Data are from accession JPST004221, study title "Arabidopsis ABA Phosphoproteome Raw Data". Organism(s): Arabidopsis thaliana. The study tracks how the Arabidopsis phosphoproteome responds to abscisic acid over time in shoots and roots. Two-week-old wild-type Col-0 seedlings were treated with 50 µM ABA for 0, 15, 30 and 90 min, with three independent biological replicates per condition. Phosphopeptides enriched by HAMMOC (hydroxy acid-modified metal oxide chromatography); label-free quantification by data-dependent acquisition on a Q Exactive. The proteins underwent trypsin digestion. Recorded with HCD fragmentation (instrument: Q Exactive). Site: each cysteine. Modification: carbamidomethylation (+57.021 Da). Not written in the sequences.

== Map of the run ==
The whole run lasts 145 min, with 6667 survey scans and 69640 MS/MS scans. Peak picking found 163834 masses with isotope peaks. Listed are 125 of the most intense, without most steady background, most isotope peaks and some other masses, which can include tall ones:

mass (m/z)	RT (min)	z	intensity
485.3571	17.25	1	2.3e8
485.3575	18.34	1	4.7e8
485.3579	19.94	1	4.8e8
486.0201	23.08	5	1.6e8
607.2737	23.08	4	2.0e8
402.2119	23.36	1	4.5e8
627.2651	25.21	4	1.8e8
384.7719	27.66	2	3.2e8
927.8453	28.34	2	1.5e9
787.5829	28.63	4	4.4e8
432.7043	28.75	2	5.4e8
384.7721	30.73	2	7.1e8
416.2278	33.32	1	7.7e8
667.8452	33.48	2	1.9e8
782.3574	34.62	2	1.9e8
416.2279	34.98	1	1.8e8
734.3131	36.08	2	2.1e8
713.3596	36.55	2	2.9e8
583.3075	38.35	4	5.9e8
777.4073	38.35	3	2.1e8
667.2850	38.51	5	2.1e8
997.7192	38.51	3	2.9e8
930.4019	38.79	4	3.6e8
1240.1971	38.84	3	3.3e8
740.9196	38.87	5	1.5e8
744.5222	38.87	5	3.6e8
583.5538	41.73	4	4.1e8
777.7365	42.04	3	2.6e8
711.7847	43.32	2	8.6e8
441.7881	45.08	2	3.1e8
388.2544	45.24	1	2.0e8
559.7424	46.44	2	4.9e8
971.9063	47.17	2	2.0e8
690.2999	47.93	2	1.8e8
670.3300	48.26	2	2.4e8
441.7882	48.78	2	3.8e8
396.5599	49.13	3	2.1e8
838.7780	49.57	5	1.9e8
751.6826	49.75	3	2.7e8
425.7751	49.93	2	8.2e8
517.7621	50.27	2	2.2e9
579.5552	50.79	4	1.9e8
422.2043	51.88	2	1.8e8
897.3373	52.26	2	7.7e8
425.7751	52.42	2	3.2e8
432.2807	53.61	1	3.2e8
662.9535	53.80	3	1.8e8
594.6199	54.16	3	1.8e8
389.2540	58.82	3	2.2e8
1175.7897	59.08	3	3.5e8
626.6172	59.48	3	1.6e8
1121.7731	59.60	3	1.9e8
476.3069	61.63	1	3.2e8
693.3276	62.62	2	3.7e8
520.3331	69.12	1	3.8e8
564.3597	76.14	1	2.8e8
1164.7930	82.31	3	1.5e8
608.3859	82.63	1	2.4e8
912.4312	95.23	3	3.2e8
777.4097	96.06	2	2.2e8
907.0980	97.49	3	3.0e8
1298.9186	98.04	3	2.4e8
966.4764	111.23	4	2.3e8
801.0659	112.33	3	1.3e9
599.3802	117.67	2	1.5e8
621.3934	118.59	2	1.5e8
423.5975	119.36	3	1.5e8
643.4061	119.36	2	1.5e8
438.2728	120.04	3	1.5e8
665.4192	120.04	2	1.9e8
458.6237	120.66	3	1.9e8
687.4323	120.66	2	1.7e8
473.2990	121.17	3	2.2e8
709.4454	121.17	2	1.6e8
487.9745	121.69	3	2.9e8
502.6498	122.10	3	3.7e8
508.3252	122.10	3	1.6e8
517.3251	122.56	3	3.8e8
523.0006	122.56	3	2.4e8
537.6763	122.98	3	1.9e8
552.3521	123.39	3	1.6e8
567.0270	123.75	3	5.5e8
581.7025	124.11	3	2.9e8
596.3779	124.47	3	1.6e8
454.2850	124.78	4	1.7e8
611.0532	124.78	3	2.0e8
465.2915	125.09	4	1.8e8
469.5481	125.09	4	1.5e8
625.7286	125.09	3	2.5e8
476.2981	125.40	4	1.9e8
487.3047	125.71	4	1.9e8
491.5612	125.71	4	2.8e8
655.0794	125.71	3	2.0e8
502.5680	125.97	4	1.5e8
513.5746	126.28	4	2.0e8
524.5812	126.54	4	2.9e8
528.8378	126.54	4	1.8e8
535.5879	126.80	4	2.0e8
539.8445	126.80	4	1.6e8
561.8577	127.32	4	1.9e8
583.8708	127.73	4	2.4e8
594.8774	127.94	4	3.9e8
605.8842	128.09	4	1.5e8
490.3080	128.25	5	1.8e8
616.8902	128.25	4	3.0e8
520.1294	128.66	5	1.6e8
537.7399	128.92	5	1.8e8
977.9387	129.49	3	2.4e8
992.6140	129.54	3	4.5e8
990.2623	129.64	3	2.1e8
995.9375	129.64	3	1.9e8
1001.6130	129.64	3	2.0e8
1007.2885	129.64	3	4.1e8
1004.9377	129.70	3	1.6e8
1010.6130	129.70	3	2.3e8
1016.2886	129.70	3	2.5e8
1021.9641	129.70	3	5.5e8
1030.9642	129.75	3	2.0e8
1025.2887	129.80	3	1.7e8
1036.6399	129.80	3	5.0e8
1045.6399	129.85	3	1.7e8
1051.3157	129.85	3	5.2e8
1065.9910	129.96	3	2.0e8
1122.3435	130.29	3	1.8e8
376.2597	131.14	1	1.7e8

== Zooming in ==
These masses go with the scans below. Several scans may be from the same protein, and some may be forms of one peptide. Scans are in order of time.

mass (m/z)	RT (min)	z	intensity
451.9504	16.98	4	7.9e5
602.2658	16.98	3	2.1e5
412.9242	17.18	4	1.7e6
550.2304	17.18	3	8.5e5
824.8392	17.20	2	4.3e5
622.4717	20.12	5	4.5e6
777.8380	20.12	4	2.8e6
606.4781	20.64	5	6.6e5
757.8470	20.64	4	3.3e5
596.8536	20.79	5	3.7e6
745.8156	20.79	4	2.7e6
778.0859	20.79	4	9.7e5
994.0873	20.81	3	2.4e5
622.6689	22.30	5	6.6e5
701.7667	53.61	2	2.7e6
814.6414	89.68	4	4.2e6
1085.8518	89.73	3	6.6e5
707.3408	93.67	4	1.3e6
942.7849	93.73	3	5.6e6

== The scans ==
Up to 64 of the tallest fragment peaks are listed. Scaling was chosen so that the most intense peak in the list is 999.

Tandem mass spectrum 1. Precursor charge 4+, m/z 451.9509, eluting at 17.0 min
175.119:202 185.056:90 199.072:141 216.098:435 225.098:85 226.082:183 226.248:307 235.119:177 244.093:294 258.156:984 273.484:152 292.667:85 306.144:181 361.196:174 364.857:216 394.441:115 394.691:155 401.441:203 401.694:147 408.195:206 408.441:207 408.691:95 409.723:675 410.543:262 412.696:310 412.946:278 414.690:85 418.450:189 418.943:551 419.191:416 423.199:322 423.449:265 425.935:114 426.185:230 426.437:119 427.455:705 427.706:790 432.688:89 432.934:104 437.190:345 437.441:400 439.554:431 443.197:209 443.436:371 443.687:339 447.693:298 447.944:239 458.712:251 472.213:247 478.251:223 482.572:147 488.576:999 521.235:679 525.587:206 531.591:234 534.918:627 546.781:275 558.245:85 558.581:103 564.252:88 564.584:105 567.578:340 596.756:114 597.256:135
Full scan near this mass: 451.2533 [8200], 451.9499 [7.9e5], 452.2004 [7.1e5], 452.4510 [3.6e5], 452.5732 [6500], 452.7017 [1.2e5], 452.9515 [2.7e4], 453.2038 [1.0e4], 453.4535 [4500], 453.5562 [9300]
Assignment: NEFSHHHPHS(+79.97)PSRR
Confidence in the match: almost certain
Protein: hypothetical protein (At5g64850, A0A178UD07)
Peak identities: y4(2+) = 258.156, prec-98(4+) isotope = 427.706, prec-98(4+) = 427.455, y12(3+) = 521.235, y7-98(2+) = 409.723, a2 = 216.098, prec-17(4+) = 447.693, b2 = 244.093, y9-98(2+) = 546.781, y7(2+) = 458.712, y11(3+) = 472.213, prec-17(4+) isotope = 447.944, y8-98(2+) = 478.251, y1 = 175.119, b2-18 = 226.082, y7(3+) = 306.144, y6-98(2+) = 361.196, b10-98(2+) isotope = 597.256, b10-98(2+) = 596.756, y13(3+) isotope = 564.584, y13(3+) = 564.252, y5-98(2+) = 292.667

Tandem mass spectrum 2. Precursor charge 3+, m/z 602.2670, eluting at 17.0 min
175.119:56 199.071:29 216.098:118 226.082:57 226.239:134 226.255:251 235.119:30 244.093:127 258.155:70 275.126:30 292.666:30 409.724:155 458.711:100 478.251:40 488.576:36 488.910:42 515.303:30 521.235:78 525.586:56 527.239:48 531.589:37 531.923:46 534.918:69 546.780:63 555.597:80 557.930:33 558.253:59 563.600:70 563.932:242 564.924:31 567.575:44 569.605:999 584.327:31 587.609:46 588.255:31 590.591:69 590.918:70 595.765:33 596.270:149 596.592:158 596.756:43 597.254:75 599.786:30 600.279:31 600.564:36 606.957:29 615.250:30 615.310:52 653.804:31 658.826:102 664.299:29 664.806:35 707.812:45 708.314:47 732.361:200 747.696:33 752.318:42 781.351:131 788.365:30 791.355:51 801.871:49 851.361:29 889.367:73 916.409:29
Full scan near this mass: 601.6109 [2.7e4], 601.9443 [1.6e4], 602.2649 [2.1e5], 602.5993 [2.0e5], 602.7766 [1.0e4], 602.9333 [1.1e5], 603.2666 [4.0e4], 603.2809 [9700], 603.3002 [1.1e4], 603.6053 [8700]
The same neutral mass as scan 1, in a different charge state and at about the same time. Shared peaks include scan 1's b2, y1, y4(2+), y7(2+) and y12(3+).
Assignment: NEFSHHHPHS(+79.97)PSRR
Confidence in the match: almost certain
Protein: hypothetical protein (At5g64850, A0A178UD07)
Peak identities: prec-98(3+) = 569.605, y12-98(2+) = 732.361, prec-17(3+) = 596.592, y7-98(2+) = 409.724, y12(2+) = 781.351, b2 = 244.093, a2 = 216.098, y11-98(2+) = 658.826, y7(2+) = 458.711, y12(3+) = 521.235, b7 = 889.367, y4(2+) = 258.155, y9-98(2+) = 546.780, b2-18 = 226.082, y1 = 175.119, y10-98(2+) = 615.310, y8(2+) = 527.239, y11(2+) isotope = 708.314, y11(2+) = 707.812, b10-98(2+) = 596.756, b6 = 752.318, y8-98(2+) = 478.251, y10(2+) isotope = 664.806, y9(2+) = 595.765, y5-98 = 584.327, y5-98(2+) = 292.666, b5 = 615.250, y4 = 515.303, int HP = 235.119, int HH = 275.126, y10(2+) = 664.299, y7 = 916.409

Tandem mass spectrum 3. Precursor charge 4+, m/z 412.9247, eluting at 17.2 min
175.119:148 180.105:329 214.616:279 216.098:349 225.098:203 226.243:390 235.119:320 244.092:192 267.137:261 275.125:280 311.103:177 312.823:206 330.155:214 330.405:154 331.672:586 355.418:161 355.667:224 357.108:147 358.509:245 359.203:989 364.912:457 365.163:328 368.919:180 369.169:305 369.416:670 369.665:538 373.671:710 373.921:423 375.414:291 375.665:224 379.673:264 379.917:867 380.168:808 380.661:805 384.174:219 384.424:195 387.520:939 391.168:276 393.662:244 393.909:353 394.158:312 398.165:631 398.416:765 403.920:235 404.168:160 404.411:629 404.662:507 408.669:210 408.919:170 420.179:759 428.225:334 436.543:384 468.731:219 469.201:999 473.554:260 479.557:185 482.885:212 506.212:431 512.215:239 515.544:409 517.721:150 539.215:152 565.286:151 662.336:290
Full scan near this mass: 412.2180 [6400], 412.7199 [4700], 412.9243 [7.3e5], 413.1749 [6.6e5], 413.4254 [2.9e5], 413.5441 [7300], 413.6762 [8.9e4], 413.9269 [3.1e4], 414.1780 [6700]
Relative to scan 1, this peptide measures about 156.10 Da lighter. Recurring here: that scan's b2 and y1. Shifted by that mass, divided by the ion's charge: scan 1's y4(2+) to 180.105 (y3(2+) here), y7(2+) to 380.661 (y6(2+) here), y11(3+) to 420.179 (y10(3+) here), y12(3+) to 469.201 (y11(3+) here), y13(3+) to 512.215 (y12(3+) here).
Assignment: NEFSHHHPHS(+79.97)PSR
Confidence in the match: almost certain
Protein: hypothetical protein (At5g64850, A0A178UD07)
Peak identities: y11(3+) = 469.201, y3 = 359.203, y6(2+) = 380.661, y10(3+) = 420.179, y6-98(2+) = 331.672, a2 = 216.098, y4-98 = 428.225, y3(2+) = 180.105, y6-98 = 662.336, y4-98(2+) = 214.616, y12(3+) = 512.215, y8-98(2+) = 468.731, prec-17(4+) = 408.669, b2 = 244.092, prec-17(4+) isotope = 408.919, y5-98 = 565.286, y8(2+) = 517.721, y1 = 175.119

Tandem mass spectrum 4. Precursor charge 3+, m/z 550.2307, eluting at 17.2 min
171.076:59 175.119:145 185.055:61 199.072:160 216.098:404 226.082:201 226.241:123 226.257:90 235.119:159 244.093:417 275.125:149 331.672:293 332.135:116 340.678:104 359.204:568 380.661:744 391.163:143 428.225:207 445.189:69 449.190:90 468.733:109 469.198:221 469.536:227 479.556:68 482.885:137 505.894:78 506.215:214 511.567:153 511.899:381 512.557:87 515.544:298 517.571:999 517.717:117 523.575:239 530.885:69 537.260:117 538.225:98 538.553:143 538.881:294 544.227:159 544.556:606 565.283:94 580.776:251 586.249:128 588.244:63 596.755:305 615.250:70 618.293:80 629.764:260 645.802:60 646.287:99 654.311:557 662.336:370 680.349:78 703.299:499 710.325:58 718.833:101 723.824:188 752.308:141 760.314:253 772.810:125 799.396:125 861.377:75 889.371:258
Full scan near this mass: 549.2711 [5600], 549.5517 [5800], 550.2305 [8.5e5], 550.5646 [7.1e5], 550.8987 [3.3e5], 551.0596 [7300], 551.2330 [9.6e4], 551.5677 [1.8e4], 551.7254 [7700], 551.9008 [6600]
Same neutral mass as scan 3, in a different charge state and at about the same time. Recurring here: that scan's b2, y1, y3, y6(2+), y8(2+) and y11(3+).
Assignment: NEFSHHHPHS(+79.97)PSR
Confidence in the match: almost certain
Protein: hypothetical protein (At5g64850, A0A178UD07)
Peak identities: prec-98(3+) = 517.571, y6(2+) = 380.661, prec-17(3+) = 544.556, y3 = 359.204, y11-98(2+) = 654.311, y11(2+) = 703.299, b2 = 244.093, a2 = 216.098, y6-98 = 662.336, b10-98(2+) = 596.755, y6-98(2+) = 331.672, y10(2+) = 629.764, b7 = 889.371, y6 = 760.314, y10-98(2+) = 580.776, y11(3+) isotope = 469.536, y11(3+) = 469.198, y4-98 = 428.225, b2-18 = 226.082, int HP = 235.119, prec-18(3+) = 544.227, int HH = 275.125, y1 = 175.119, b3 = 391.163, b6 = 752.308, y9(2+) = 586.249, y7-98 = 799.396, y8(2+) = 517.717, y9-98(2+) = 537.260, y5(2+) = 332.135, y8-98(2+) = 468.733, y12-98(2+) = 718.833, y5-98 = 565.283, y7(2+) = 449.190, a7 = 861.377, b5 = 615.250, b7(2+) = 445.189

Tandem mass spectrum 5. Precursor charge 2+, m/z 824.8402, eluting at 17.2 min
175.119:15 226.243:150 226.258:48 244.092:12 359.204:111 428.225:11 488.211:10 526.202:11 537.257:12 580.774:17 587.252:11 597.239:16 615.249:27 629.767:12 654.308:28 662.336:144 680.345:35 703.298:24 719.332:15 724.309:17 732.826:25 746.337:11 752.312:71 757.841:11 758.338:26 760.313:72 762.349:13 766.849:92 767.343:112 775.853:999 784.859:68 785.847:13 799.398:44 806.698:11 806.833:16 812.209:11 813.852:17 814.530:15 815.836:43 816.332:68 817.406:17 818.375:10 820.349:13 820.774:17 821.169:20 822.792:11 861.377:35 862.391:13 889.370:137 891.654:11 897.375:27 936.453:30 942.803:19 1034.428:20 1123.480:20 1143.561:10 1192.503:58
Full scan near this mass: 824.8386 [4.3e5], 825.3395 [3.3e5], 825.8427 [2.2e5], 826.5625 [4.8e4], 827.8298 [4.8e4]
Same neutral mass as scan 3, in a different charge state and at about the same time. Recurring here: that scan's b2, y1 and y3.
Assignment: NEFSHHHPHS(+79.97)PSR
Confidence in the match: almost certain
Protein: hypothetical protein (At5g64850, A0A178UD07)
Peak identities: prec-98(2+) = 775.853, y6-98 = 662.336, b7 = 889.370, y3 = 359.204, y6 = 760.313, b6 = 752.312, prec-17(2+) = 816.332, b10-98 = 1192.503, y7-98 = 799.398, prec-18(2+) = 815.836, a7 = 861.377, y8-98 = 936.453, y11-98(2+) = 654.308, b5 = 615.249, y7 = 897.375, y11(2+) = 703.298, b9 = 1123.480, y8 = 1034.428, y10-98(2+) = 580.774, b5-18 = 597.239, y1 = 175.119, y9-98(2+) = 537.257, y10(2+) = 629.767, b2 = 244.092, y4 = 526.202, y4-98 = 428.225, a5 = 587.252

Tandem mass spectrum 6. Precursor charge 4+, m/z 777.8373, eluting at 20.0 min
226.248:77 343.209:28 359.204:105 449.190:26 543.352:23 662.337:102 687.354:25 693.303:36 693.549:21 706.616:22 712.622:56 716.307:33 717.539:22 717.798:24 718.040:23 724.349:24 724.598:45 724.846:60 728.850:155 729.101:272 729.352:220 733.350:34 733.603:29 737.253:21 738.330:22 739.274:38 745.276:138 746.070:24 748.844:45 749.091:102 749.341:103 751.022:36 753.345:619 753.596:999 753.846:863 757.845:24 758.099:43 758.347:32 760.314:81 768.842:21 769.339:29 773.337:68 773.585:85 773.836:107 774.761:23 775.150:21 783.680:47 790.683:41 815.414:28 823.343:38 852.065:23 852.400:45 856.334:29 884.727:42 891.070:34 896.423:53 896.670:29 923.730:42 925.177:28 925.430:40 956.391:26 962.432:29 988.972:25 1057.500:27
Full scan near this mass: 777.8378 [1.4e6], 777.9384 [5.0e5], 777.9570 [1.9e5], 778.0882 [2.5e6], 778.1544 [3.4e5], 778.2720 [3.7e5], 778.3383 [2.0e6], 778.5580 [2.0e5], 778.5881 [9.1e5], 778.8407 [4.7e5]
Relative to scan 4, the neutral mass is about 1459.65 Da heavier. The peaks in common include that scan's y3, y6 and y7(2+).
Assignment: KLTTVHS(+79.97)DNNNRNEFSHHHPHS(+79.97)PSR
Confidence in the match: more likely than not
Competing matches: KLTTVHSDNNNRNEFS(+79.97)HHHPHS(+79.97)PSR (less likely); KLTT(+79.97)VHSDNNNRNEFSHHHPHS(+79.97)PSR (less likely); KLT(+79.97)TVHSDNNNRNEFSHHHPHS(+79.97)PSR (less likely)
Too few site-determining ions to place the modification firmly.
Protein: hypothetical protein (At5g64850, A0A178UD07)
Peak identities under the best match: prec-98(4+) isotope = 753.596, prec-98(4+) 2nd isotope = 753.846, prec-98(4+) = 753.345, prec-17(4+) isotope = 773.836, y3 = 359.204, y6-98 = 662.337, prec-17(4+) = 773.585, y6 = 760.314, prec-18(4+) = 773.337, b19(3+) = 783.680, y17(3+) = 716.307, b8 = 962.432, b18-98(2+) = 1057.500, y7(2+) = 449.190, y23(3+) = 956.391, b17-98(2+) = 988.972, b5 = 543.352, y23(4+) = 717.539

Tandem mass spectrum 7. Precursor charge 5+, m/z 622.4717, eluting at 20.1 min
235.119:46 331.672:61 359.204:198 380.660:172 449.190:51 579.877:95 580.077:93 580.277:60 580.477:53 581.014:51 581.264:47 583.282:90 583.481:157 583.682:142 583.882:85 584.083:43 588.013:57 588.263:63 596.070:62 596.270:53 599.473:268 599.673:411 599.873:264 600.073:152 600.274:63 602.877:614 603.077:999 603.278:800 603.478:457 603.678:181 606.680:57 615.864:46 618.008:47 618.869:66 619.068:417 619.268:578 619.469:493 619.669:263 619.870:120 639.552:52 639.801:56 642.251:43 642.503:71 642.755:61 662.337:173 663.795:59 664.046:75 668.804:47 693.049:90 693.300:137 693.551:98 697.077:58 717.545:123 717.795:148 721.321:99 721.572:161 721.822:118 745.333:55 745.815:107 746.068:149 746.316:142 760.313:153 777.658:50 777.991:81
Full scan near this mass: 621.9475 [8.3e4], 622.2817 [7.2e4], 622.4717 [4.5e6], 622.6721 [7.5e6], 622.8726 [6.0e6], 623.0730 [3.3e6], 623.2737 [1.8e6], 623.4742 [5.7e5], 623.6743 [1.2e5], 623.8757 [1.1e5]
Assignment: KLTTVHSDNNNRNEFS(+79.97)HHHPHS(+79.97)PSR
Confidence in the match: less likely
Competing matches: KLTTVHS(+79.97)DNNNRNEFSHHHPHS(+79.97)PSR (less likely); KLTT(+79.97)VHSDNNNRNEFSHHHPHS(+79.97)PSR (less likely); KLT(+79.97)TVHSDNNNRNEFSHHHPHS(+79.97)PSR (less likely)
Too few site-determining ions to place the modification firmly.
Protein: hypothetical protein (At5g64850, A0A178UD07), if the peptide is right
Peak identities under the best match: prec-98(5+) isotope = 603.077, prec-98(5+) 2nd isotope = 603.278, prec-98(5+) = 602.877, prec-17(5+) isotope = 619.268, prec-17(5+) 2nd isotope = 619.469, prec-98(5+) 3rd isotope = 603.478, prec-17(5+) = 619.068, prec-17(5+) 3rd isotope = 619.669, y3 = 359.204, y6-98 = 662.337, y6(2+) = 380.660, y6 = 760.313, prec-18(5+) = 618.869, y6-98(2+) = 331.672, y7(2+) = 449.190

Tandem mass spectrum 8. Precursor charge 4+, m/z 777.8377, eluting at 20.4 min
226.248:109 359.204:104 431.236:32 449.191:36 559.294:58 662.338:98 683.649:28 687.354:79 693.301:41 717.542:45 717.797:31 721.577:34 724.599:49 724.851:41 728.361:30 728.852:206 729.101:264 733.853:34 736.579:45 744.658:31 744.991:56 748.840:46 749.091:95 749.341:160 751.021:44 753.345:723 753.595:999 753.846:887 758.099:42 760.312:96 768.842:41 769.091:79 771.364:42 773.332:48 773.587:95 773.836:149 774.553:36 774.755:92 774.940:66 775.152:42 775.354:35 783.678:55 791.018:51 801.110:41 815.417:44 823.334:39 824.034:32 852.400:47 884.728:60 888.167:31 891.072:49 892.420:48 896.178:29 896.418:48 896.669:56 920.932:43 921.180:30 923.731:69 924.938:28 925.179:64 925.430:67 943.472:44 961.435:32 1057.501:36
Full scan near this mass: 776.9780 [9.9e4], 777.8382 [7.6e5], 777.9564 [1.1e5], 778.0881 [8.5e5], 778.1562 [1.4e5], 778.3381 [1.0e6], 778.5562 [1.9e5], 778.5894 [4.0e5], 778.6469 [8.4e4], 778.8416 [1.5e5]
Assignment: KLTTVHS(+79.97)DNNNRNEFSHHHPHS(+79.97)PSR
Confidence in the match: less likely
Competing matches: KLTTVHSDNNNRNEFS(+79.97)HHHPHS(+79.97)PSR (less likely); KLTT(+79.97)VHSDNNNRNEFSHHHPHS(+79.97)PSR (less likely); KLT(+79.97)TVHSDNNNRNEFSHHHPHS(+79.97)PSR (less likely)
Too few site-determining ions to place the modification firmly.
Protein: hypothetical protein (At5g64850, A0A178UD07), if the peptide is right
Peak identities under the best match: prec-98(4+) isotope = 753.595, prec-98(4+) 2nd isotope = 753.846, prec-98(4+) = 753.345, prec-17(4+) isotope = 773.836, y3 = 359.204, y6-98 = 662.338, y6 = 760.312, prec-17(4+) = 773.587, b19(3+) = 783.678, prec-18(4+) = 773.332, y23(4+) = 717.542, b18-98(2+) = 1057.501, y7(2+) = 449.191, y23(4+) isotope = 717.797

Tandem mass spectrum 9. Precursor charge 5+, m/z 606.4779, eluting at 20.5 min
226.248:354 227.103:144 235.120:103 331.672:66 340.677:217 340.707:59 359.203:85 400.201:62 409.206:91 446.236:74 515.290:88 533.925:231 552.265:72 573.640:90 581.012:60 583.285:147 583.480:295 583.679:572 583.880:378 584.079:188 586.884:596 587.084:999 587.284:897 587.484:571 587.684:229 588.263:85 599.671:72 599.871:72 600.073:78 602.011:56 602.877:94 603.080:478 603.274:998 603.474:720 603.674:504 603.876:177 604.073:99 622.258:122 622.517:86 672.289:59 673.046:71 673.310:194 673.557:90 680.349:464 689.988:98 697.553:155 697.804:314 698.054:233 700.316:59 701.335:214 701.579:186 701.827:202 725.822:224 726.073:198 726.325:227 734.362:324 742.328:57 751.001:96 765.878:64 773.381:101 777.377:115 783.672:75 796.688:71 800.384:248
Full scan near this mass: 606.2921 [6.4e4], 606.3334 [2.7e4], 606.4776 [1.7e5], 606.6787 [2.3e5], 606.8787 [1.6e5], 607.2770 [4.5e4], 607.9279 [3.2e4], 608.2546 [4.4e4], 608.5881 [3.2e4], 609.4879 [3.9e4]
Assignment: KLTTVHSDNNNRNEFS(+79.97)HHHPHSPSR
Confidence in the match: about even
Competing matches: KLTTVHS(+79.97)DNNNRNEFSHHHPHSPSR (less likely); KLTT(+79.97)VHSDNNNRNEFSHHHPHSPSR (less likely); KLT(+79.97)TVHSDNNNRNEFSHHHPHSPSR (less likely)
Too few site-determining ions to place the modification firmly.
Protein: hypothetical protein (At5g64850, A0A178UD07)
Peak identities under the best match: prec-98(5+) isotope = 587.084, prec-98(5+) 2nd isotope = 587.284, prec-98(5+) = 586.884, prec-98(5+) 3rd isotope = 587.484, y6 = 680.349, y7-17 = 800.384, y6(2+) = 340.677, prec-18(5+) = 602.877, y7(2+) = 409.206, y3 = 359.203, b19(3+) = 783.672, y4 = 446.236, y6-18(2+) = 331.672, y7-18(2+) = 400.201, b6(2+) = 340.707

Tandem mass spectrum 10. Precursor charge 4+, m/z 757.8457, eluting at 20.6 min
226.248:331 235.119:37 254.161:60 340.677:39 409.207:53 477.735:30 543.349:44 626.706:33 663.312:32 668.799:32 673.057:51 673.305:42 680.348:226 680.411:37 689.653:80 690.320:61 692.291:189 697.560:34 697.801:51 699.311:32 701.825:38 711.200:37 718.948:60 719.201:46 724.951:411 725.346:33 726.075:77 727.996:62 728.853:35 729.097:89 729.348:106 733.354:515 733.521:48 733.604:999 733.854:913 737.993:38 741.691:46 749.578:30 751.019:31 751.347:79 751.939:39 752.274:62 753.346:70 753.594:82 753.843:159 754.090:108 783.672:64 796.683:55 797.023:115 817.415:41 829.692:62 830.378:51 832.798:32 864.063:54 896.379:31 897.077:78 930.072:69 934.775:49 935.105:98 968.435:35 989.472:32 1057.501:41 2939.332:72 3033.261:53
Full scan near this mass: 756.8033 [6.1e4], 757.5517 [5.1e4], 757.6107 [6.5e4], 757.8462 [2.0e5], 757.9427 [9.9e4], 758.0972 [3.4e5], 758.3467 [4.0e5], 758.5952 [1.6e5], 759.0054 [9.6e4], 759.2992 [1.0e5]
Assignment: KLTTVHS(+79.97)DNNNRNEFSHHHPHSPSR
Confidence in the match: more likely than not
Competing matches: KLTTVHSDNNNRNEFS(+79.97)HHHPHSPSR (less likely)
Too few site-determining ions to place the modification firmly.
Protein: hypothetical protein (At5g64850, A0A178UD07)
Peak identities under the best match: prec-98(4+) isotope = 733.604, prec-98(4+) 2nd isotope = 733.854, prec-98(4+) = 733.354, y6 = 680.348, prec-17(4+) isotope = 753.843, prec-17(4+) 2nd isotope = 754.090, prec-17(4+) = 753.594, y17(3+) = 689.653, prec-18(4+) = 753.346, b19(3+) = 783.672, y18(3+) = 727.996, y7(2+) = 409.207, b7-17 = 830.378, b5 = 543.349, y7 = 817.415, b18-98(2+) = 1057.501, y6(2+) = 340.677, b18(3+) = 737.993, b6 = 680.411, y16-17(2+) = 968.435, y11(2+) = 663.312, y8(2+) = 477.735

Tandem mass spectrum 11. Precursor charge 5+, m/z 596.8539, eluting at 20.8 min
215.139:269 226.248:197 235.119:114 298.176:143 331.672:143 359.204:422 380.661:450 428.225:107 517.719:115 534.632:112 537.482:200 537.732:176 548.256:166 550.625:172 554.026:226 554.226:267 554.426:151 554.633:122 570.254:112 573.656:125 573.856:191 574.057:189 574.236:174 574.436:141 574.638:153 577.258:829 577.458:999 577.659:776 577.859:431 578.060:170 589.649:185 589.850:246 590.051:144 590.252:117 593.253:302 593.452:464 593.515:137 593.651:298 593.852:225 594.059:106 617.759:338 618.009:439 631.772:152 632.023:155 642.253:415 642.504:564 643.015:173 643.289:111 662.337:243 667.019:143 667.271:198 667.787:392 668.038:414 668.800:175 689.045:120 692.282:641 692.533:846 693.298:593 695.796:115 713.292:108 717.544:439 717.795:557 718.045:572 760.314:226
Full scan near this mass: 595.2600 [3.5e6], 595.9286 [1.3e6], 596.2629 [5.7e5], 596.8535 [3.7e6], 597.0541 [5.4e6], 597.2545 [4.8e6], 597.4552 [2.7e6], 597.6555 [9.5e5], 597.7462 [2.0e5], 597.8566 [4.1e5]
Assignment: LTTVHSDNNNRNEFS(+79.97)HHHPHS(+79.97)PSR
Confidence in the match: about even
Competing matches: LTTVHS(+79.97)DNNNRNEFSHHHPHS(+79.97)PSR (less likely); LTT(+79.97)VHSDNNNRNEFSHHHPHS(+79.97)PSR (less likely)
Too few site-determining ions to place the modification firmly.
Protein: hypothetical protein (At5g64850, A0A178UD07)
Peak identities under the best match: prec-98(5+) isotope = 577.458, prec-98(5+) = 577.258, prec-98(5+) 2nd isotope = 577.659, prec-17(5+) = 593.452, y6(2+) = 380.661, prec-98(5+) 3rd isotope = 577.859, y3 = 359.204, prec-18(5+) = 593.253, prec-17(5+) isotope = 593.651, b2 = 215.139, y22(5+) isotope = 554.226, y6-98 = 662.337, y22(5+) = 554.026, y6 = 760.314, prec-17(5+) 2nd isotope = 593.852, y23(5+) = 574.236, b14(3+) = 548.256, y23(5+) 2nd isotope = 574.638, y22(5+) 2nd isotope = 554.426, b3-18 = 298.176, y6-98(2+) = 331.672, y23(5+) isotope = 574.436, y8(2+) = 517.719, y4-98 = 428.225

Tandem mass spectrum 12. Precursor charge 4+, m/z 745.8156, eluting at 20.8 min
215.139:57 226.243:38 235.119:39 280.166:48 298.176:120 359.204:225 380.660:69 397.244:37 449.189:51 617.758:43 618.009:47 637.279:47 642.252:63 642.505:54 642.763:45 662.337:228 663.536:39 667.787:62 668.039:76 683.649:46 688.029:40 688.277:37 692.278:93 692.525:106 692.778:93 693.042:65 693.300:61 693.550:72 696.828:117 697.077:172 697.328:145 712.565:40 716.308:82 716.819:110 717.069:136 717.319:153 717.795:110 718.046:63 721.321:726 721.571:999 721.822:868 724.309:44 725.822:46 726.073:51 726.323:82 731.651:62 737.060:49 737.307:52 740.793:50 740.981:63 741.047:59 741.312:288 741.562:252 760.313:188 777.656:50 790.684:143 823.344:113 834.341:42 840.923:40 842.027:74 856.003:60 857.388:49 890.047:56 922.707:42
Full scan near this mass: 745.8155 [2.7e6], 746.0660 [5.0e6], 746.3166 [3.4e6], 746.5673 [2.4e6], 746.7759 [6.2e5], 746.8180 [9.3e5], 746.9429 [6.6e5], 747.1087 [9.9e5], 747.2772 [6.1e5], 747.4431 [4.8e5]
Assignment: LTTVHS(+79.97)DNNNRNEFSHHHPHS(+79.97)PSR
Confidence in the match: about even
Competing matches: LTT(+79.97)VHSDNNNRNEFSHHHPHS(+79.97)PSR (less likely); LTTVHSDNNNRNEFS(+79.97)HHHPHS(+79.97)PSR (less likely); LT(+79.97)TVHSDNNNRNEFSHHHPHS(+79.97)PSR (less likely)
Too few site-determining ions to place the modification firmly.
Protein: hypothetical protein (At5g64850, A0A178UD07)
Peak identities under the best match: prec-98(4+) isotope = 721.571, prec-98(4+) 2nd isotope = 721.822, prec-98(4+) = 721.321, prec-18(4+) = 741.312, prec-17(4+) = 741.562, y6-98 = 662.337, y3 = 359.204, y6 = 760.313, b3-18 = 298.176, y22(4+) isotope = 692.525, y22(4+) = 692.278, y22(4+) 2nd isotope = 692.778, y17(3+) = 716.308, y6(2+) = 380.660, b18(3+) = 740.981, y20(3+) = 856.003, b2 = 215.139, y7(2+) = 449.189, b7 = 834.341, y22(3+) = 922.707, b4-18 = 397.244

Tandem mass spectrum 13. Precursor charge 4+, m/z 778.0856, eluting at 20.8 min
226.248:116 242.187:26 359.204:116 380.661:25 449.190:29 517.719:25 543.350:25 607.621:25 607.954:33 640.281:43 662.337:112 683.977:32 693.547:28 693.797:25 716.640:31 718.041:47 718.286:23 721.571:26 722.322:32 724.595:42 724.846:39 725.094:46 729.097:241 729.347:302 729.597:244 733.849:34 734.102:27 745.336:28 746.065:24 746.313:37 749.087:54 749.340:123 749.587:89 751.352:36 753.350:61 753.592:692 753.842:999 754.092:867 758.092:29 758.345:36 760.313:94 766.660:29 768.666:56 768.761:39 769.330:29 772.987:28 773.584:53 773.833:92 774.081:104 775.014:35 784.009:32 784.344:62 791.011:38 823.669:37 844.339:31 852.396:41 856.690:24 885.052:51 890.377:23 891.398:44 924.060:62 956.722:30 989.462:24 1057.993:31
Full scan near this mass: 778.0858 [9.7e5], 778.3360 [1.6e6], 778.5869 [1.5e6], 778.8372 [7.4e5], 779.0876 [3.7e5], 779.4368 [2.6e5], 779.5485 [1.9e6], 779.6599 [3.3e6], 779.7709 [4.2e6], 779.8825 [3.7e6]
Assignment: KLTTVHS(+79.97)DNNNRN(+0.98)EFSHHHPHS(+79.97)PSR
Confidence in the match: less likely
Competing matches: KLTTVHS(+79.97)DNNN(+0.98)RNEFSHHHPHS(+79.97)PSR (less likely); KLTTVHS(+79.97)DN(+0.98)NNRNEFSHHHPHS(+79.97)PSR (less likely); KLTTVHS(+79.97)DNN(+0.98)NRNEFSHHHPHS(+79.97)PSR (less likely)
Protein: hypothetical protein (At5g64850, A0A178UD07), if the peptide is right
Peak identities under the best match: prec-98(4+) isotope = 753.842, prec-98(4+) 2nd isotope = 754.092, prec-98(4+) = 753.592, y3 = 359.204, y6-98 = 662.337, prec-17(4+) isotope = 774.081, y6 = 760.313, prec-17(4+) = 773.833, b19(3+) isotope = 784.344, prec-18(4+) = 773.584, y24(4+) isotope = 746.313, b12-17(2+) = 722.322, b19(3+) = 784.009, b18-98(2+) = 1057.993, y17(3+) = 716.640, y23(3+) = 956.722, y7(2+) = 449.190, b2 = 242.187, b5 = 543.350, y6(2+) = 380.661, y8(2+) = 517.719, b17-98(2+) = 989.462, y24(4+) = 746.065

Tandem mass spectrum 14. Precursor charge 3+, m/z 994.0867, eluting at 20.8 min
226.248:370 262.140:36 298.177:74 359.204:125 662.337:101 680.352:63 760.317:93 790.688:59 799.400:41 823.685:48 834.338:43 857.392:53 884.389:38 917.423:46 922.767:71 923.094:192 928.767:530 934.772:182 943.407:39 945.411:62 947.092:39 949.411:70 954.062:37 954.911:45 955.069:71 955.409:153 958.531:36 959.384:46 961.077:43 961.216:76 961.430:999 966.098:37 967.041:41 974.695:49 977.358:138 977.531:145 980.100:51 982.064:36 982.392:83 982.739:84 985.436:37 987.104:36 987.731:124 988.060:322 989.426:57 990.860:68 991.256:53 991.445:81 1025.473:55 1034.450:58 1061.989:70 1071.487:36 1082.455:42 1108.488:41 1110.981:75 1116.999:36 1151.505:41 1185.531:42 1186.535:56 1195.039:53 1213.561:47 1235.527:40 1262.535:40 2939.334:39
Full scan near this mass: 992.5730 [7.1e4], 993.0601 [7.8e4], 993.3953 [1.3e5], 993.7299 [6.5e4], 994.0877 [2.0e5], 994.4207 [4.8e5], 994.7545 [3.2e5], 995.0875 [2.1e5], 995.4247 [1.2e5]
Assignment: LTTVHS(+79.97)DNNNRNEFSHHHPHS(+79.97)PSR
Confidence in the match: less likely
Competing matches: LT(+79.97)TVHSDNNNRNEFSHHHPHS(+79.97)PSR (less likely); LTT(+79.97)VHSDNNNRNEFSHHHPHS(+79.97)PSR (less likely)
Too few site-determining ions to place the modification firmly.
Protein: hypothetical protein (At5g64850, A0A178UD07), if the peptide is right
Peak identities under the best match: prec-98(3+) = 961.430, y3 = 359.204, y6-98 = 662.337, y6 = 760.317, b18(2+) = 1110.981, b3-18 = 298.177, b18-98(2+) = 1061.989, y8 = 1034.450, b7 = 834.338, y7-98 = 799.400, b21-98(2+) = 1262.535

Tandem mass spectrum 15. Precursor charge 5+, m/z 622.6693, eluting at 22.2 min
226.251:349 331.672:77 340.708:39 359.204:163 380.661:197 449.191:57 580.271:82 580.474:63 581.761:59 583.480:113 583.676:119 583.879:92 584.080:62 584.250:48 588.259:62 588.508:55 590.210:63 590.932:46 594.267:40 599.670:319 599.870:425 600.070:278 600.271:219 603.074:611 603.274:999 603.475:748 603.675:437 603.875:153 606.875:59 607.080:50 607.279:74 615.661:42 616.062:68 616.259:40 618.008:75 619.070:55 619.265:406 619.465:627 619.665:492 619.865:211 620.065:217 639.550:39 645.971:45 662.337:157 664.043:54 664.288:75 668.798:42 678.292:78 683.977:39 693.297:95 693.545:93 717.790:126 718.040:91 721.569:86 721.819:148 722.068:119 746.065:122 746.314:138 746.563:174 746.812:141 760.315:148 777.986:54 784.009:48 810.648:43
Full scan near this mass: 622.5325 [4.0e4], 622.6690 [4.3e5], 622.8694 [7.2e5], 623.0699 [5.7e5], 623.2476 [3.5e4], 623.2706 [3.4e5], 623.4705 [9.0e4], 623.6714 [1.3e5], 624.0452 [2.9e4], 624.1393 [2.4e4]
Assignment: no confident match

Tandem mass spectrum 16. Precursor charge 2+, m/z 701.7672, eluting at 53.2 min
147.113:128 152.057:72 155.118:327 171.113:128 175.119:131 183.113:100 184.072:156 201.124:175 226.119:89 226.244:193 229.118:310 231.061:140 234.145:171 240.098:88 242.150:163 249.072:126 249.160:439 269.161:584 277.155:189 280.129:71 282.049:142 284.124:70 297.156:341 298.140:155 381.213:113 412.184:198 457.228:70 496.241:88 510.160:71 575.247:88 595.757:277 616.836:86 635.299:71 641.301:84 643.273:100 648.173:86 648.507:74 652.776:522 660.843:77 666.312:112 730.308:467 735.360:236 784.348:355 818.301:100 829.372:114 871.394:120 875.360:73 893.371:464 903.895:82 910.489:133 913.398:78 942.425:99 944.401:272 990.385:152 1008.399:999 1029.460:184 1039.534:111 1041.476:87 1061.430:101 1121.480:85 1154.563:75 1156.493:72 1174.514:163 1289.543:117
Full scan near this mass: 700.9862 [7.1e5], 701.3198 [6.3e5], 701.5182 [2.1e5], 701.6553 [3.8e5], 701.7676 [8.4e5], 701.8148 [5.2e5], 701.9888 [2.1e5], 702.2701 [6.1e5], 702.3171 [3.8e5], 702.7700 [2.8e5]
Assignment: GGS(+79.97)IDYSM(+15.99)DFSK
Confidence in the match: almost certain
Protein: hypothetical protein (At5g64850, A0A178UD07)
Peak identities: y8 = 1008.399, prec-98(2+) = 652.776, y6 = 730.308, y7 = 893.371, b4-98 = 297.156, int ID = 229.118, y10-98(2+) = 595.757, y8-64 = 944.401, b5-98 = 412.184, int ID-28 = 201.124, y2 = 234.145, b3-98 = 184.072, y8-18 = 990.385, b3 = 282.049, y1 = 147.113, y7-64 = 829.372, y3 = 381.213, y6-64 = 666.312, y5 = 643.273, y4 = 496.241, b6-98 = 575.247, y9 = 1121.480, y7-18 = 875.360, b5 = 510.160

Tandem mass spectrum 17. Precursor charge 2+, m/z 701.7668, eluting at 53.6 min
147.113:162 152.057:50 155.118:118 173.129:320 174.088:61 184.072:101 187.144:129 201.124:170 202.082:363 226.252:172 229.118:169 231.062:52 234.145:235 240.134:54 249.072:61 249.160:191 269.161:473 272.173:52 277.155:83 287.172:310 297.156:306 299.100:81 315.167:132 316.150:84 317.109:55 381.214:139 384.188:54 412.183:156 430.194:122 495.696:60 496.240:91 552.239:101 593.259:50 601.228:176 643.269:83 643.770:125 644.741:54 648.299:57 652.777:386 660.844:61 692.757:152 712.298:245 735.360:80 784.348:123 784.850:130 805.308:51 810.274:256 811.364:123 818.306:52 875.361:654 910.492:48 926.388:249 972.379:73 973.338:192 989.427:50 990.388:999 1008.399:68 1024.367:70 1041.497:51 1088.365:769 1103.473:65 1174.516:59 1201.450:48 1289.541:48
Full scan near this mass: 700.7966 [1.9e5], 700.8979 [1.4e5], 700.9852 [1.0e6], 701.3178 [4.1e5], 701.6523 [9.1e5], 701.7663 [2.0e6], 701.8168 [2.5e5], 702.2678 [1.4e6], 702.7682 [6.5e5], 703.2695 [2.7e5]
Same precursor as scan 16 and at about the same time. A modification may sit on another residue here, which would move the fragments between the two sites. The peaks in common include scan 16's y1, y2, y3 and y4.
Assignment: GGSIDYS(+79.97)M(+15.99)DFSK
Confidence in the match: almost certain
Protein: hypothetical protein (At5g64850, A0A178UD07)
Peak identities: y8-98 = 990.388, y8 = 1088.365, y7-98 = 875.361, prec-98(2+) = 652.777, b3 = 202.082, int SI-28 = 173.129, a4 = 287.172, b4-18 = 297.156, y6 = 810.274, y6-98 = 712.298, y2 = 234.145, y7 = 973.338, y9(2+) = 601.228, int SI = 201.124, int ID = 229.118, y1 = 147.113, b5-18 = 412.183, prec-18(2+) = 692.757, y3 = 381.214, b4 = 315.167, b5 = 430.194, y9-98(2+) = 552.239, b3-18 = 184.072, y4 = 496.240, int SID = 316.150, y8-64 = 1024.367, y9-98 = 1103.473, a3 = 174.088, y8-98(2+) = 495.696, y10(2+) = 644.741, b6 = 593.259, y9 = 1201.450

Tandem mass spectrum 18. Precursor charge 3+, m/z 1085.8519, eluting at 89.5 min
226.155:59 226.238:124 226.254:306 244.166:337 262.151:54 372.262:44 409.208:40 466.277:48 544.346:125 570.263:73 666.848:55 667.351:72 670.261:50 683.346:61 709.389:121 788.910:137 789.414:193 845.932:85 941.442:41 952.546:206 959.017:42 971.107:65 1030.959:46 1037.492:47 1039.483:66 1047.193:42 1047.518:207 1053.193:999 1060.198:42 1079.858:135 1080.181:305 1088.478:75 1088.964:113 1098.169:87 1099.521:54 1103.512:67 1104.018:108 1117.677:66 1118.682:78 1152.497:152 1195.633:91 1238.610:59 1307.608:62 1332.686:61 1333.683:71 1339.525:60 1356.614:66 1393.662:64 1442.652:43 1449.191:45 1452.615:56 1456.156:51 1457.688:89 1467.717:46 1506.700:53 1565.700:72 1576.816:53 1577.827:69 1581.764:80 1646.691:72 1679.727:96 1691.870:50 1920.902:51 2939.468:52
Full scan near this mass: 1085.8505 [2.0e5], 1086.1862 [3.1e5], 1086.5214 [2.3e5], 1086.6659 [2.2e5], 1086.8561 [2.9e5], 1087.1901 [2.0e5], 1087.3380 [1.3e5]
Assignment: DASRAS(+79.97)LGNEEELINPFHDQPPVDTAKPK
Confidence in the match: about even
Competing matches: DAS(+79.97)RASLGNEEELINPFHDQPPVDTAKPK (less likely)
Too few site-determining ions to place the modification firmly.
Protein: hypothetical protein (At5g64850, A0A178UD07)
Peak identities under the best match: prec-98(3+) = 1053.193, y2 = 244.166, prec-17(3+) = 1080.181, y9 = 952.546, y14(2+) isotope = 789.414, b20(2+) = 1152.497, y14(2+) = 788.910, prec-18(3+) = 1079.858, y5 = 544.346, b20-98(2+) isotope = 1104.018, b15 = 1679.727, y11 = 1195.633, b27-98(2+) = 1457.688, y15(2+) = 845.932, b15-98 = 1581.764, b19(2+) = 1088.478, b6-98 = 570.263, y12(2+) isotope = 667.351, b14 = 1565.700, y12 isotope = 1333.683, y14 isotope = 1577.827, b20-98(2+) = 1103.512, b19-98(2+) = 1039.483, b24(2+) = 1356.614, b26-98(2+) = 1393.662, b24-98(2+) = 1307.608, b7-98 = 683.346, y12 = 1332.686, b12 = 1339.525, y2-18 = 226.155, b13 = 1452.615, y12(2+) = 666.848, b27(2+) = 1506.700, y14 = 1576.816, b12(2+) = 670.261, b18(2+) = 1030.959, b14-98 = 1467.717, y3 = 372.262, b26(2+) = 1442.652, y17(2+) = 959.017, int PPVD = 409.208

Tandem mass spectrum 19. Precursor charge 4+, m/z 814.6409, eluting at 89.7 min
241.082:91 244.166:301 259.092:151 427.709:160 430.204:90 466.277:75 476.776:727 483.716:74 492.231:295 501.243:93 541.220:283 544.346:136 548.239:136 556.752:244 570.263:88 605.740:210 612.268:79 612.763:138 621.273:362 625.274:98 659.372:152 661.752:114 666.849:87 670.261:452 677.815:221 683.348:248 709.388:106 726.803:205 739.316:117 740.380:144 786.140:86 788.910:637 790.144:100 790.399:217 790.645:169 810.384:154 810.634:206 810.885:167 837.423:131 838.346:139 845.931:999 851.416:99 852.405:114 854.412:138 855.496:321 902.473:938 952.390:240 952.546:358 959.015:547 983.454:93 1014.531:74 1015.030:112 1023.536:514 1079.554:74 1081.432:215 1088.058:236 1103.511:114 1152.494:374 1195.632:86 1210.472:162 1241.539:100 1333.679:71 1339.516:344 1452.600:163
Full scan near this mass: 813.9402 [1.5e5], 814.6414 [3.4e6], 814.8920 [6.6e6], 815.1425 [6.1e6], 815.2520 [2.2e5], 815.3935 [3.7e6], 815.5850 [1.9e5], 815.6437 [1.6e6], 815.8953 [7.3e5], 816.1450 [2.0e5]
Assignment: DASRAS(+79.97)LGNEEELINPFHDQPPVDTAKPK
Confidence in the match: almost certain
Protein: hypothetical protein (At5g64850, A0A178UD07)
Peak identities: y15(2+) = 845.931, y16(2+) = 902.473, y9(2+) = 476.776, y14(2+) = 788.910, y17(2+) = 959.015, y18(2+) = 1023.536, b12(2+) = 670.261, b20(2+) = 1152.494, b12-98(2+) = 621.273, y9 = 952.546, b12 = 1339.516, y8 = 855.496, y2 = 244.166, b10-98(2+) = 492.231, b10(2+) = 541.220, b7-98 = 683.348, b11-98(2+) = 556.752, b9 = 952.390, y19(2+) = 1088.058, b13-98(2+) = 677.815, prec-98(4+) isotope = 790.399, b10 = 1081.432, b11(2+) = 605.740, prec-17(4+) isotope = 810.634, b13(2+) = 726.803, prec-98(4+) 2nd isotope = 790.645, prec-17(4+) 2nd isotope = 810.885, b13 = 1452.600, b11 = 1210.472, b9-98(2+) = 427.709, prec-17(4+) = 810.384, y6 = 659.372, int EE = 259.092, y13(2+) = 740.380, b8 = 838.346, b9-98 = 854.412, y5 = 544.346, y15-17(2+) = 837.423, b12-17(2+) = 661.752, b20-98(2+) = 1103.511, y18-17(2+) = 1015.030, prec-98(4+) = 790.144, b12-98 = 1241.539, int PFHDQ = 625.274, b10-98 = 983.454, b5 = 501.243, int EE-18 = 241.082, b4 = 430.204, b6-98 = 570.263, y12(2+) = 666.849, y11 = 1195.632, y19-17(2+) = 1079.554, y18-18(2+) = 1014.531

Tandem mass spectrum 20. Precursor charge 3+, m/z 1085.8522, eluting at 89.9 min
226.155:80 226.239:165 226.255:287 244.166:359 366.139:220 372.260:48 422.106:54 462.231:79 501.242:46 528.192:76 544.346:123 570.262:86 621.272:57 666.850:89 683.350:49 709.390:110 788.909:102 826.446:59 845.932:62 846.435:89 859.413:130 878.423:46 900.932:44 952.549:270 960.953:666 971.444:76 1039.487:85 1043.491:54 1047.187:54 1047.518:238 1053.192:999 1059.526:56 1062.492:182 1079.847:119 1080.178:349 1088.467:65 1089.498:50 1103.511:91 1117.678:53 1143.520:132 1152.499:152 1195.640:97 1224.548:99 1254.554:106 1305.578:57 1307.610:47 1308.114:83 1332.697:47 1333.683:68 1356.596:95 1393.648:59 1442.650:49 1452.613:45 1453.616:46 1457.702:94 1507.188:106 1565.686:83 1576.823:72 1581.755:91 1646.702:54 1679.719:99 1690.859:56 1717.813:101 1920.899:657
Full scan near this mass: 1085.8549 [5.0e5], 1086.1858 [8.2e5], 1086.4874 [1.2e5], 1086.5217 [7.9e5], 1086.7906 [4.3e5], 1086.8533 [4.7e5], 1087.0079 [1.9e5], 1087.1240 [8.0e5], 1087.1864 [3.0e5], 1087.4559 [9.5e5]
Same neutral mass as scan 19, at another charge and at about the same time. Shared peaks include that scan's b20(2+), y2, y5, y9, y11, y12(2+), y14(2+) and y15(2+).
Assignment: DASRAS(+79.97)LGNEEELINPFHDQPPVDTAKPK
Confidence in the match: highly likely
Competing matches: DAS(+79.97)RASLGNEEELINPFHDQPPVDTAKPK (less likely)
Too few site-determining ions to place the modification firmly.
Protein: hypothetical protein (At5g64850, A0A178UD07)
Peak identities under the best match: prec-98(3+) = 1053.192, y2 = 244.166, prec-17(3+) = 1080.178, y9 = 952.549, b20(2+) = 1152.499, y5 = 544.346, prec-18(3+) = 1079.847, y14(2+) = 788.909, b15 = 1679.719, y11 = 1195.640, b24(2+) = 1356.596, b27-98(2+) = 1457.702, b20-98(2+) = 1103.511, b15-98 = 1581.755, y15(2+) isotope = 846.435, y12(2+) = 666.850, b6-98 = 570.262, b19-98(2+) = 1039.487, b24-98(2+) isotope = 1308.114, b14 = 1565.686, y2-18 = 226.155, y14 = 1576.823, b19(2+) = 1088.467, y15(2+) = 845.932, b26-98(2+) = 1393.648, b12-98(2+) = 621.272, y15 = 1690.859, b7-98 = 683.350, b26(2+) = 1442.650, y3 = 372.260, b24-98(2+) = 1307.610, y12 = 1332.697, b5 = 501.242, b13 isotope = 1453.616, b13 = 1452.613

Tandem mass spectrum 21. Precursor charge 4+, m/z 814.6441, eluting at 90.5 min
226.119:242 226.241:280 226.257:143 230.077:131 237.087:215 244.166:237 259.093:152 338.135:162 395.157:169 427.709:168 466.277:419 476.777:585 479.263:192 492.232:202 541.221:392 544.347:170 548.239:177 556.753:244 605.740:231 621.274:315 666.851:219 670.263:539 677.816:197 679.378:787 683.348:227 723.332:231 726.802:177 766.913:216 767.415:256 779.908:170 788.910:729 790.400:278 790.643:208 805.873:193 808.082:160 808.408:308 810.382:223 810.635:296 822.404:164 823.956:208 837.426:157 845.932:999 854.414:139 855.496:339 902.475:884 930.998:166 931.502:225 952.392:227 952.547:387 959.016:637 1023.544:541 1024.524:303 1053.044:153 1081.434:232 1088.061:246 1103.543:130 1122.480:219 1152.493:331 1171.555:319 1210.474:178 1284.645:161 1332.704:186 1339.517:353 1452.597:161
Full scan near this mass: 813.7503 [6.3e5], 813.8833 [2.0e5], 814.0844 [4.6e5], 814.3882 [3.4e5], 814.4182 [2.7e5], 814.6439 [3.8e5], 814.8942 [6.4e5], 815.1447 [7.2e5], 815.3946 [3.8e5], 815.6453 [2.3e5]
The same neutral mass as scan 20, in a different charge state. Recurring here: that scan's b20(2+), y2, y5, y9, y12, y12(2+), y14(2+) and y15(2+).
Assignment: DASRAS(+79.97)LGNEEELINPFHDQPPVDTAKPK
Confidence in the match: about even
Competing matches: DAS(+79.97)RASLGNEEELINPFHDQPPVDTAKPK (less likely)
Too few site-determining ions to place the modification firmly.
Protein: hypothetical protein (At5g64850, A0A178UD07)
Peak identities under the best match: y15(2+) = 845.932, y16(2+) = 902.475, y14(2+) = 788.910, y17(2+) = 959.016, y9(2+) = 476.777, y18(2+) = 1023.544, b12(2+) = 670.263, b10(2+) = 541.221, y9 = 952.547, b12 = 1339.517, y8 = 855.496, b20(2+) = 1152.493, b12-98(2+) = 621.274, prec-17(4+) isotope = 810.635, y19(2+) = 1088.061, b11-98(2+) = 556.753, int QP = 226.119, y2 = 244.166, b10 = 1081.434, b11(2+) = 605.740, b9 = 952.392, b7-98 = 683.348, prec-17(4+) = 810.382, y12(2+) = 666.851, b10-98(2+) = 492.232, b13-98(2+) = 677.816, y12 = 1332.704, b11 = 1210.474, b13(2+) = 726.802, y14-18(2+) = 779.908, y5 = 544.347, b9-98(2+) = 427.709, b13 = 1452.597, y15-17(2+) = 837.426, int EE = 259.093, b9-98 = 854.414

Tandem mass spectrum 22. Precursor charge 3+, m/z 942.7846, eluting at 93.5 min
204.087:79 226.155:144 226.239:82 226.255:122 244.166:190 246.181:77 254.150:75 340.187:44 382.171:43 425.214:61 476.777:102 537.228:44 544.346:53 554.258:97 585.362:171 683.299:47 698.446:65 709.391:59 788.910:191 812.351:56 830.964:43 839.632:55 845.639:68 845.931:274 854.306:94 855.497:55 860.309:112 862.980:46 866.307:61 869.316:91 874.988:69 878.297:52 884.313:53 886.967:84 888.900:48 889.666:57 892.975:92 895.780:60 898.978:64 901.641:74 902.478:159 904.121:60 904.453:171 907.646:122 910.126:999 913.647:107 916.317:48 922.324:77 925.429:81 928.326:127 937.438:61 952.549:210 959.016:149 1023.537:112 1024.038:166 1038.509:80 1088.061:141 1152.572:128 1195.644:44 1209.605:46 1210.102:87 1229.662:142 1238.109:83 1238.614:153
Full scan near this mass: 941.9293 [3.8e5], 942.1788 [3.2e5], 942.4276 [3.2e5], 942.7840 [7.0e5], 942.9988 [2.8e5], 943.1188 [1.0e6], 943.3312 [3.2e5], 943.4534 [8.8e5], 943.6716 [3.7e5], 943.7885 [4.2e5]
Relative to scan 19, this peptide measures about 429.20 Da lighter. Shared peaks include that scan's y9(2+), y11, y14(2+), y15(2+), y16(2+), y17(2+), y18(2+) and y19(2+).
Assignment: AS(+79.97)LGNEEELINPFHDQPPVDTAKPK
Confidence in the match: almost certain
Protein: hypothetical protein (At5g64850, A0A178UD07)
Peak identities: prec-98(3+) = 910.126, y15(2+) = 845.931, y9 = 952.549, y14(2+) = 788.910, y2 = 244.166, y18(2+) isotope = 1024.038, y16(2+) = 902.478, y22(2+) isotope = 1238.614, y17(2+) = 959.016, y2-18 = 226.155, y19(2+) = 1088.061, y20(2+) = 1152.572, y18(2+) = 1023.537, y9(2+) = 476.777, b6-98 = 554.258, y21(2+) isotope = 1210.102, y22(2+) = 1238.109, b9-98 = 925.429, b10-98 = 1038.509, b3-98 = 254.150, b17-98(2+) = 937.438, b5-98 = 425.214, b8-98 = 812.351, y8 = 855.497, y5 = 544.346, b7-98 = 683.299, y21(2+) = 1209.605, y11 = 1195.644

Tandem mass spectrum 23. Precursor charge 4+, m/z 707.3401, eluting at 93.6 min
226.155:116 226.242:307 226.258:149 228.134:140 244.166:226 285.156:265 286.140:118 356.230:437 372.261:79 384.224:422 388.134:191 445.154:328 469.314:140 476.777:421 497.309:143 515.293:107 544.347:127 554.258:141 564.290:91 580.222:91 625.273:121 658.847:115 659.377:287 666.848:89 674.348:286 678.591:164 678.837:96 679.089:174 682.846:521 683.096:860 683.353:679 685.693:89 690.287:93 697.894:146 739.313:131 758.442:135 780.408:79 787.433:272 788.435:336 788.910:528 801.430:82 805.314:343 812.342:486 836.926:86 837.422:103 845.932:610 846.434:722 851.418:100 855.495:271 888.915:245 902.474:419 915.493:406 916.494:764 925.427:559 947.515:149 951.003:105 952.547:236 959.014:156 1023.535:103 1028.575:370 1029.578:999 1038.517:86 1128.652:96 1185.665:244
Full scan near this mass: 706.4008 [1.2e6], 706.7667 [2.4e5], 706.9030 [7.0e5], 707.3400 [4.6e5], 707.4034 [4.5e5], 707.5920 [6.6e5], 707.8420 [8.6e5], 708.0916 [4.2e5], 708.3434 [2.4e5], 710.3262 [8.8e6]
The same neutral mass as scan 22, in a different charge state and at about the same time. The peaks in common include that scan's y8, y9, y9(2+), y14(2+), y15(2+), y16(2+), y17(2+) and y18(2+).
Assignment: AS(+79.97)LGNEEELINPFHDQPPVDTAKPK
Confidence in the match: almost certain
Protein: hypothetical protein (At5g64850, A0A178UD07)
Peak identities: prec-98(4+) isotope = 683.096, y15(2+) isotope = 846.434, prec-98(4+) 2nd isotope = 683.353, y15(2+) = 845.932, b9-98 = 925.427, y14(2+) = 788.910, prec-98(4+) = 682.846, b8-98 = 812.342, y9(2+) = 476.777, y16(2+) = 902.474, y6 = 659.377, y8 = 855.495, b16-98(2+) = 888.915, y9 = 952.547, y2 = 244.166, int EEE = 388.134, y17(2+) = 959.014, b6-98 = 554.258, y7 = 758.442, y5 = 544.347, int PFHDQ = 625.273, y2-18 = 226.155, y18(2+) = 1023.535, y15-17(2+) = 837.422, y15(3+) = 564.290, y12(2+) = 666.848, y15-18(2+) = 836.926, b10-98 = 1038.517, y3 = 372.261
Apparently also in the isolation window: GGIGVIQIDEAALR/2 at m/z 706.40, with b3 = 228.134, b4 = 285.156, b5 = 384.224, b6 = 497.309, y6 = 674.348, y7 = 787.433, y8 = 915.493, y9 = 1028.575

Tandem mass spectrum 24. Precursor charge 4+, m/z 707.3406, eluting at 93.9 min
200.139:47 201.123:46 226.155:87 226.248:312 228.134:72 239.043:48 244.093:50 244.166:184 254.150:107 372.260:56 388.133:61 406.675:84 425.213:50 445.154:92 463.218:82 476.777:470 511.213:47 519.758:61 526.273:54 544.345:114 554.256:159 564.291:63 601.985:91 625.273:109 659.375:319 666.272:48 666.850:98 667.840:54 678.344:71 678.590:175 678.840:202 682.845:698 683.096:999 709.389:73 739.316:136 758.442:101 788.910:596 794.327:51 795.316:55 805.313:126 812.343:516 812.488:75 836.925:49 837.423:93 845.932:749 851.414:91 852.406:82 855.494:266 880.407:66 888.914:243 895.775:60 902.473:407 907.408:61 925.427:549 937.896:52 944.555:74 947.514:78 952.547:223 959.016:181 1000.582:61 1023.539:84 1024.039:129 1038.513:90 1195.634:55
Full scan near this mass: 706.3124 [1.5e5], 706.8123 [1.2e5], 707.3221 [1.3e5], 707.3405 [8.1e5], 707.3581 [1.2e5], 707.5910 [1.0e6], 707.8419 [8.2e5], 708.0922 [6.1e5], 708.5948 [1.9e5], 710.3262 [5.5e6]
Same neutral mass as scan 22, at another charge and at about the same time. The peaks in common include scan 22's y9, y9(2+), y11, y14(2+), y15(2+), y16(2+), y17(2+) and y18(2+).
Assignment: AS(+79.97)LGNEEELINPFHDQPPVDTAKPK
Confidence in the match: almost certain
Protein: hypothetical protein (At5g64850, A0A178UD07)
Peak identities: prec-98(4+) isotope = 683.096, y15(2+) = 845.932, prec-98(4+) = 682.845, y14(2+) = 788.910, b9-98 = 925.427, b8-98 = 812.343, y9(2+) = 476.777, y16(2+) = 902.473, y6 = 659.375, y8 = 855.494, b16-98(2+) = 888.914, y9 = 952.547, y2 = 244.166, y17(2+) = 959.016, b6-98 = 554.256, y18(2+) isotope = 1024.039, y5 = 544.345, int PFHDQ = 625.273, b3-98 = 254.150, y7 = 758.442, y12(2+) = 666.850, y15-17(2+) = 837.423, y16(3+) = 601.985, b10-98 = 1038.513, y2-18 = 226.155, y18(2+) = 1023.539, int IN = 228.134, y15(3+) = 564.291, int EEE = 388.133, y3 = 372.260, y11 = 1195.634, y14(3+) = 526.273, b16(2+) = 937.896, int NE = 244.093, b5-98 = 425.213, y15-18(2+) = 836.925, b2 = 239.043, int AK = 200.139

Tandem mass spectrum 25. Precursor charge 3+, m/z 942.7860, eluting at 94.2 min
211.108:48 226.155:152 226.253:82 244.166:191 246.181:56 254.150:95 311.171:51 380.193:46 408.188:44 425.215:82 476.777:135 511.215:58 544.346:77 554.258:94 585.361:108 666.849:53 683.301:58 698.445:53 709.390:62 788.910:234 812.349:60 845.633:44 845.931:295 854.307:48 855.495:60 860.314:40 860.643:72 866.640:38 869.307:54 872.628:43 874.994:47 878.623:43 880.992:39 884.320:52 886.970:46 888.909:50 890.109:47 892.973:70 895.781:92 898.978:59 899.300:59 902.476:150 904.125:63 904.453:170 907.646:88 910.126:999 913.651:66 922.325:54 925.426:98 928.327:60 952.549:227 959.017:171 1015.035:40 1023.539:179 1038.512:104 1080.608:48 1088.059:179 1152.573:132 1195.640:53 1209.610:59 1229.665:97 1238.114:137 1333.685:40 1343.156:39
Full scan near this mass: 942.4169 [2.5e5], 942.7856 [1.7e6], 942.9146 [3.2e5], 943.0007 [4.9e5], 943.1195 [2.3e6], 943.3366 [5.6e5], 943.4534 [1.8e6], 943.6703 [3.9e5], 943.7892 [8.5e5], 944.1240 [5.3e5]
The same neutral mass as scan 24, at another charge and at about the same time. The peaks in common include scan 24's y9(2+), y11, y12(2+), y14(2+), y15(2+), y16(2+), y17(2+) and y18(2+).
Assignment: AS(+79.97)LGNEEELINPFHDQPPVDTAKPK
Confidence in the match: almost certain
Protein: hypothetical protein (At5g64850, A0A178UD07)
Peak identities: prec-98(3+) = 910.126, y15(2+) = 845.931, y14(2+) = 788.910, y9 = 952.549, y2 = 244.166, y19(2+) = 1088.059, y18(2+) = 1023.539, y17(2+) = 959.017, y2-18 = 226.155, y16(2+) = 902.476, y22(2+) = 1238.114, y9(2+) = 476.777, y20(2+) = 1152.573, b10-98 = 1038.512, b9-98 = 925.426, b3-98 = 254.150, b6-98 = 554.258, b5-98 = 425.215, y5 = 544.346, b8-98 = 812.349, y8 = 855.495, y21(2+) = 1209.610, b7-98 = 683.301, y12(2+) = 666.849, y11 = 1195.640, b4-98 = 311.171, b16-98(2+) = 888.909, y10 = 1080.608

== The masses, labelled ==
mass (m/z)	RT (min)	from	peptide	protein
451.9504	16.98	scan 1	NEFSHHHPHS(+79.97)PSRR	hypothetical protein (A0A178UD07)
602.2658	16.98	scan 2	NEFSHHHPHS(+79.97)PSRR	hypothetical protein (A0A178UD07)
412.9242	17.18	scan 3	NEFSHHHPHS(+79.97)PSR	hypothetical protein (A0A178UD07)
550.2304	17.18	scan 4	NEFSHHHPHS(+79.97)PSR	hypothetical protein (A0A178UD07)
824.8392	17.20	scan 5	NEFSHHHPHS(+79.97)PSR	hypothetical protein (A0A178UD07)
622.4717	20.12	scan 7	KLTTVHSDNNNRNEFS(+79.97)HHHPHS(+79.97)PSR (only a guess)	hypothetical protein (A0A178UD07), if the peptide is right
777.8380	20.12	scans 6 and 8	KLTTVHS(+79.97)DNNNRNEFSHHHPHS(+79.97)PSR (site uncertain)	hypothetical protein (A0A178UD07)
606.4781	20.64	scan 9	KLTTVHSDNNNRNEFS(+79.97)HHHPHSPSR (site uncertain)	hypothetical protein (A0A178UD07)
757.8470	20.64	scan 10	KLTTVHS(+79.97)DNNNRNEFSHHHPHSPSR (site uncertain)	hypothetical protein (A0A178UD07)
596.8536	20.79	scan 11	LTTVHSDNNNRNEFS(+79.97)HHHPHS(+79.97)PSR (site uncertain)	hypothetical protein (A0A178UD07)
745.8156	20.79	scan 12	LTTVHS(+79.97)DNNNRNEFSHHHPHS(+79.97)PSR (site uncertain)	hypothetical protein (A0A178UD07)
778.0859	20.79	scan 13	KLTTVHS(+79.97)DNNNRN(+0.98)EFSHHHPHS(+79.97)PSR (only a guess)	hypothetical protein (A0A178UD07), if the peptide is right
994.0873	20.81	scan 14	LTTVHS(+79.97)DNNNRNEFSHHHPHS(+79.97)PSR (only a guess)	hypothetical protein (A0A178UD07), if the peptide is right
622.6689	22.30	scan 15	not assigned	-
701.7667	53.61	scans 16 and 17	GGS(+79.97)IDYSM(+15.99)DFSK	hypothetical protein (A0A178UD07)
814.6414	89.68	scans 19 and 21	DASRAS(+79.97)LGNEEELINPFHDQPPVDTAKPK	hypothetical protein (A0A178UD07)
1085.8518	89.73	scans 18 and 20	DASRAS(+79.97)LGNEEELINPFHDQPPVDTAKPK (site uncertain)	hypothetical protein (A0A178UD07)
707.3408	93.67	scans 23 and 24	AS(+79.97)LGNEEELINPFHDQPPVDTAKPK	hypothetical protein (A0A178UD07)
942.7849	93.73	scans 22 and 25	AS(+79.97)LGNEEELINPFHDQPPVDTAKPK	hypothetical protein (A0A178UD07)

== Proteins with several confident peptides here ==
- Scans 1, 2, 3, 4, 5, 6, 9, 10, 11, 12, 16, 17, 18, 19, 20, 21, 22, 23, 24 and 25: 7 peptides of hypothetical protein (At5g64850, A0A178UD07). These scans cover residues 25-36 and 47-101 of its 114 residues. Scans 7, 8, 13 and 14 may belong here too.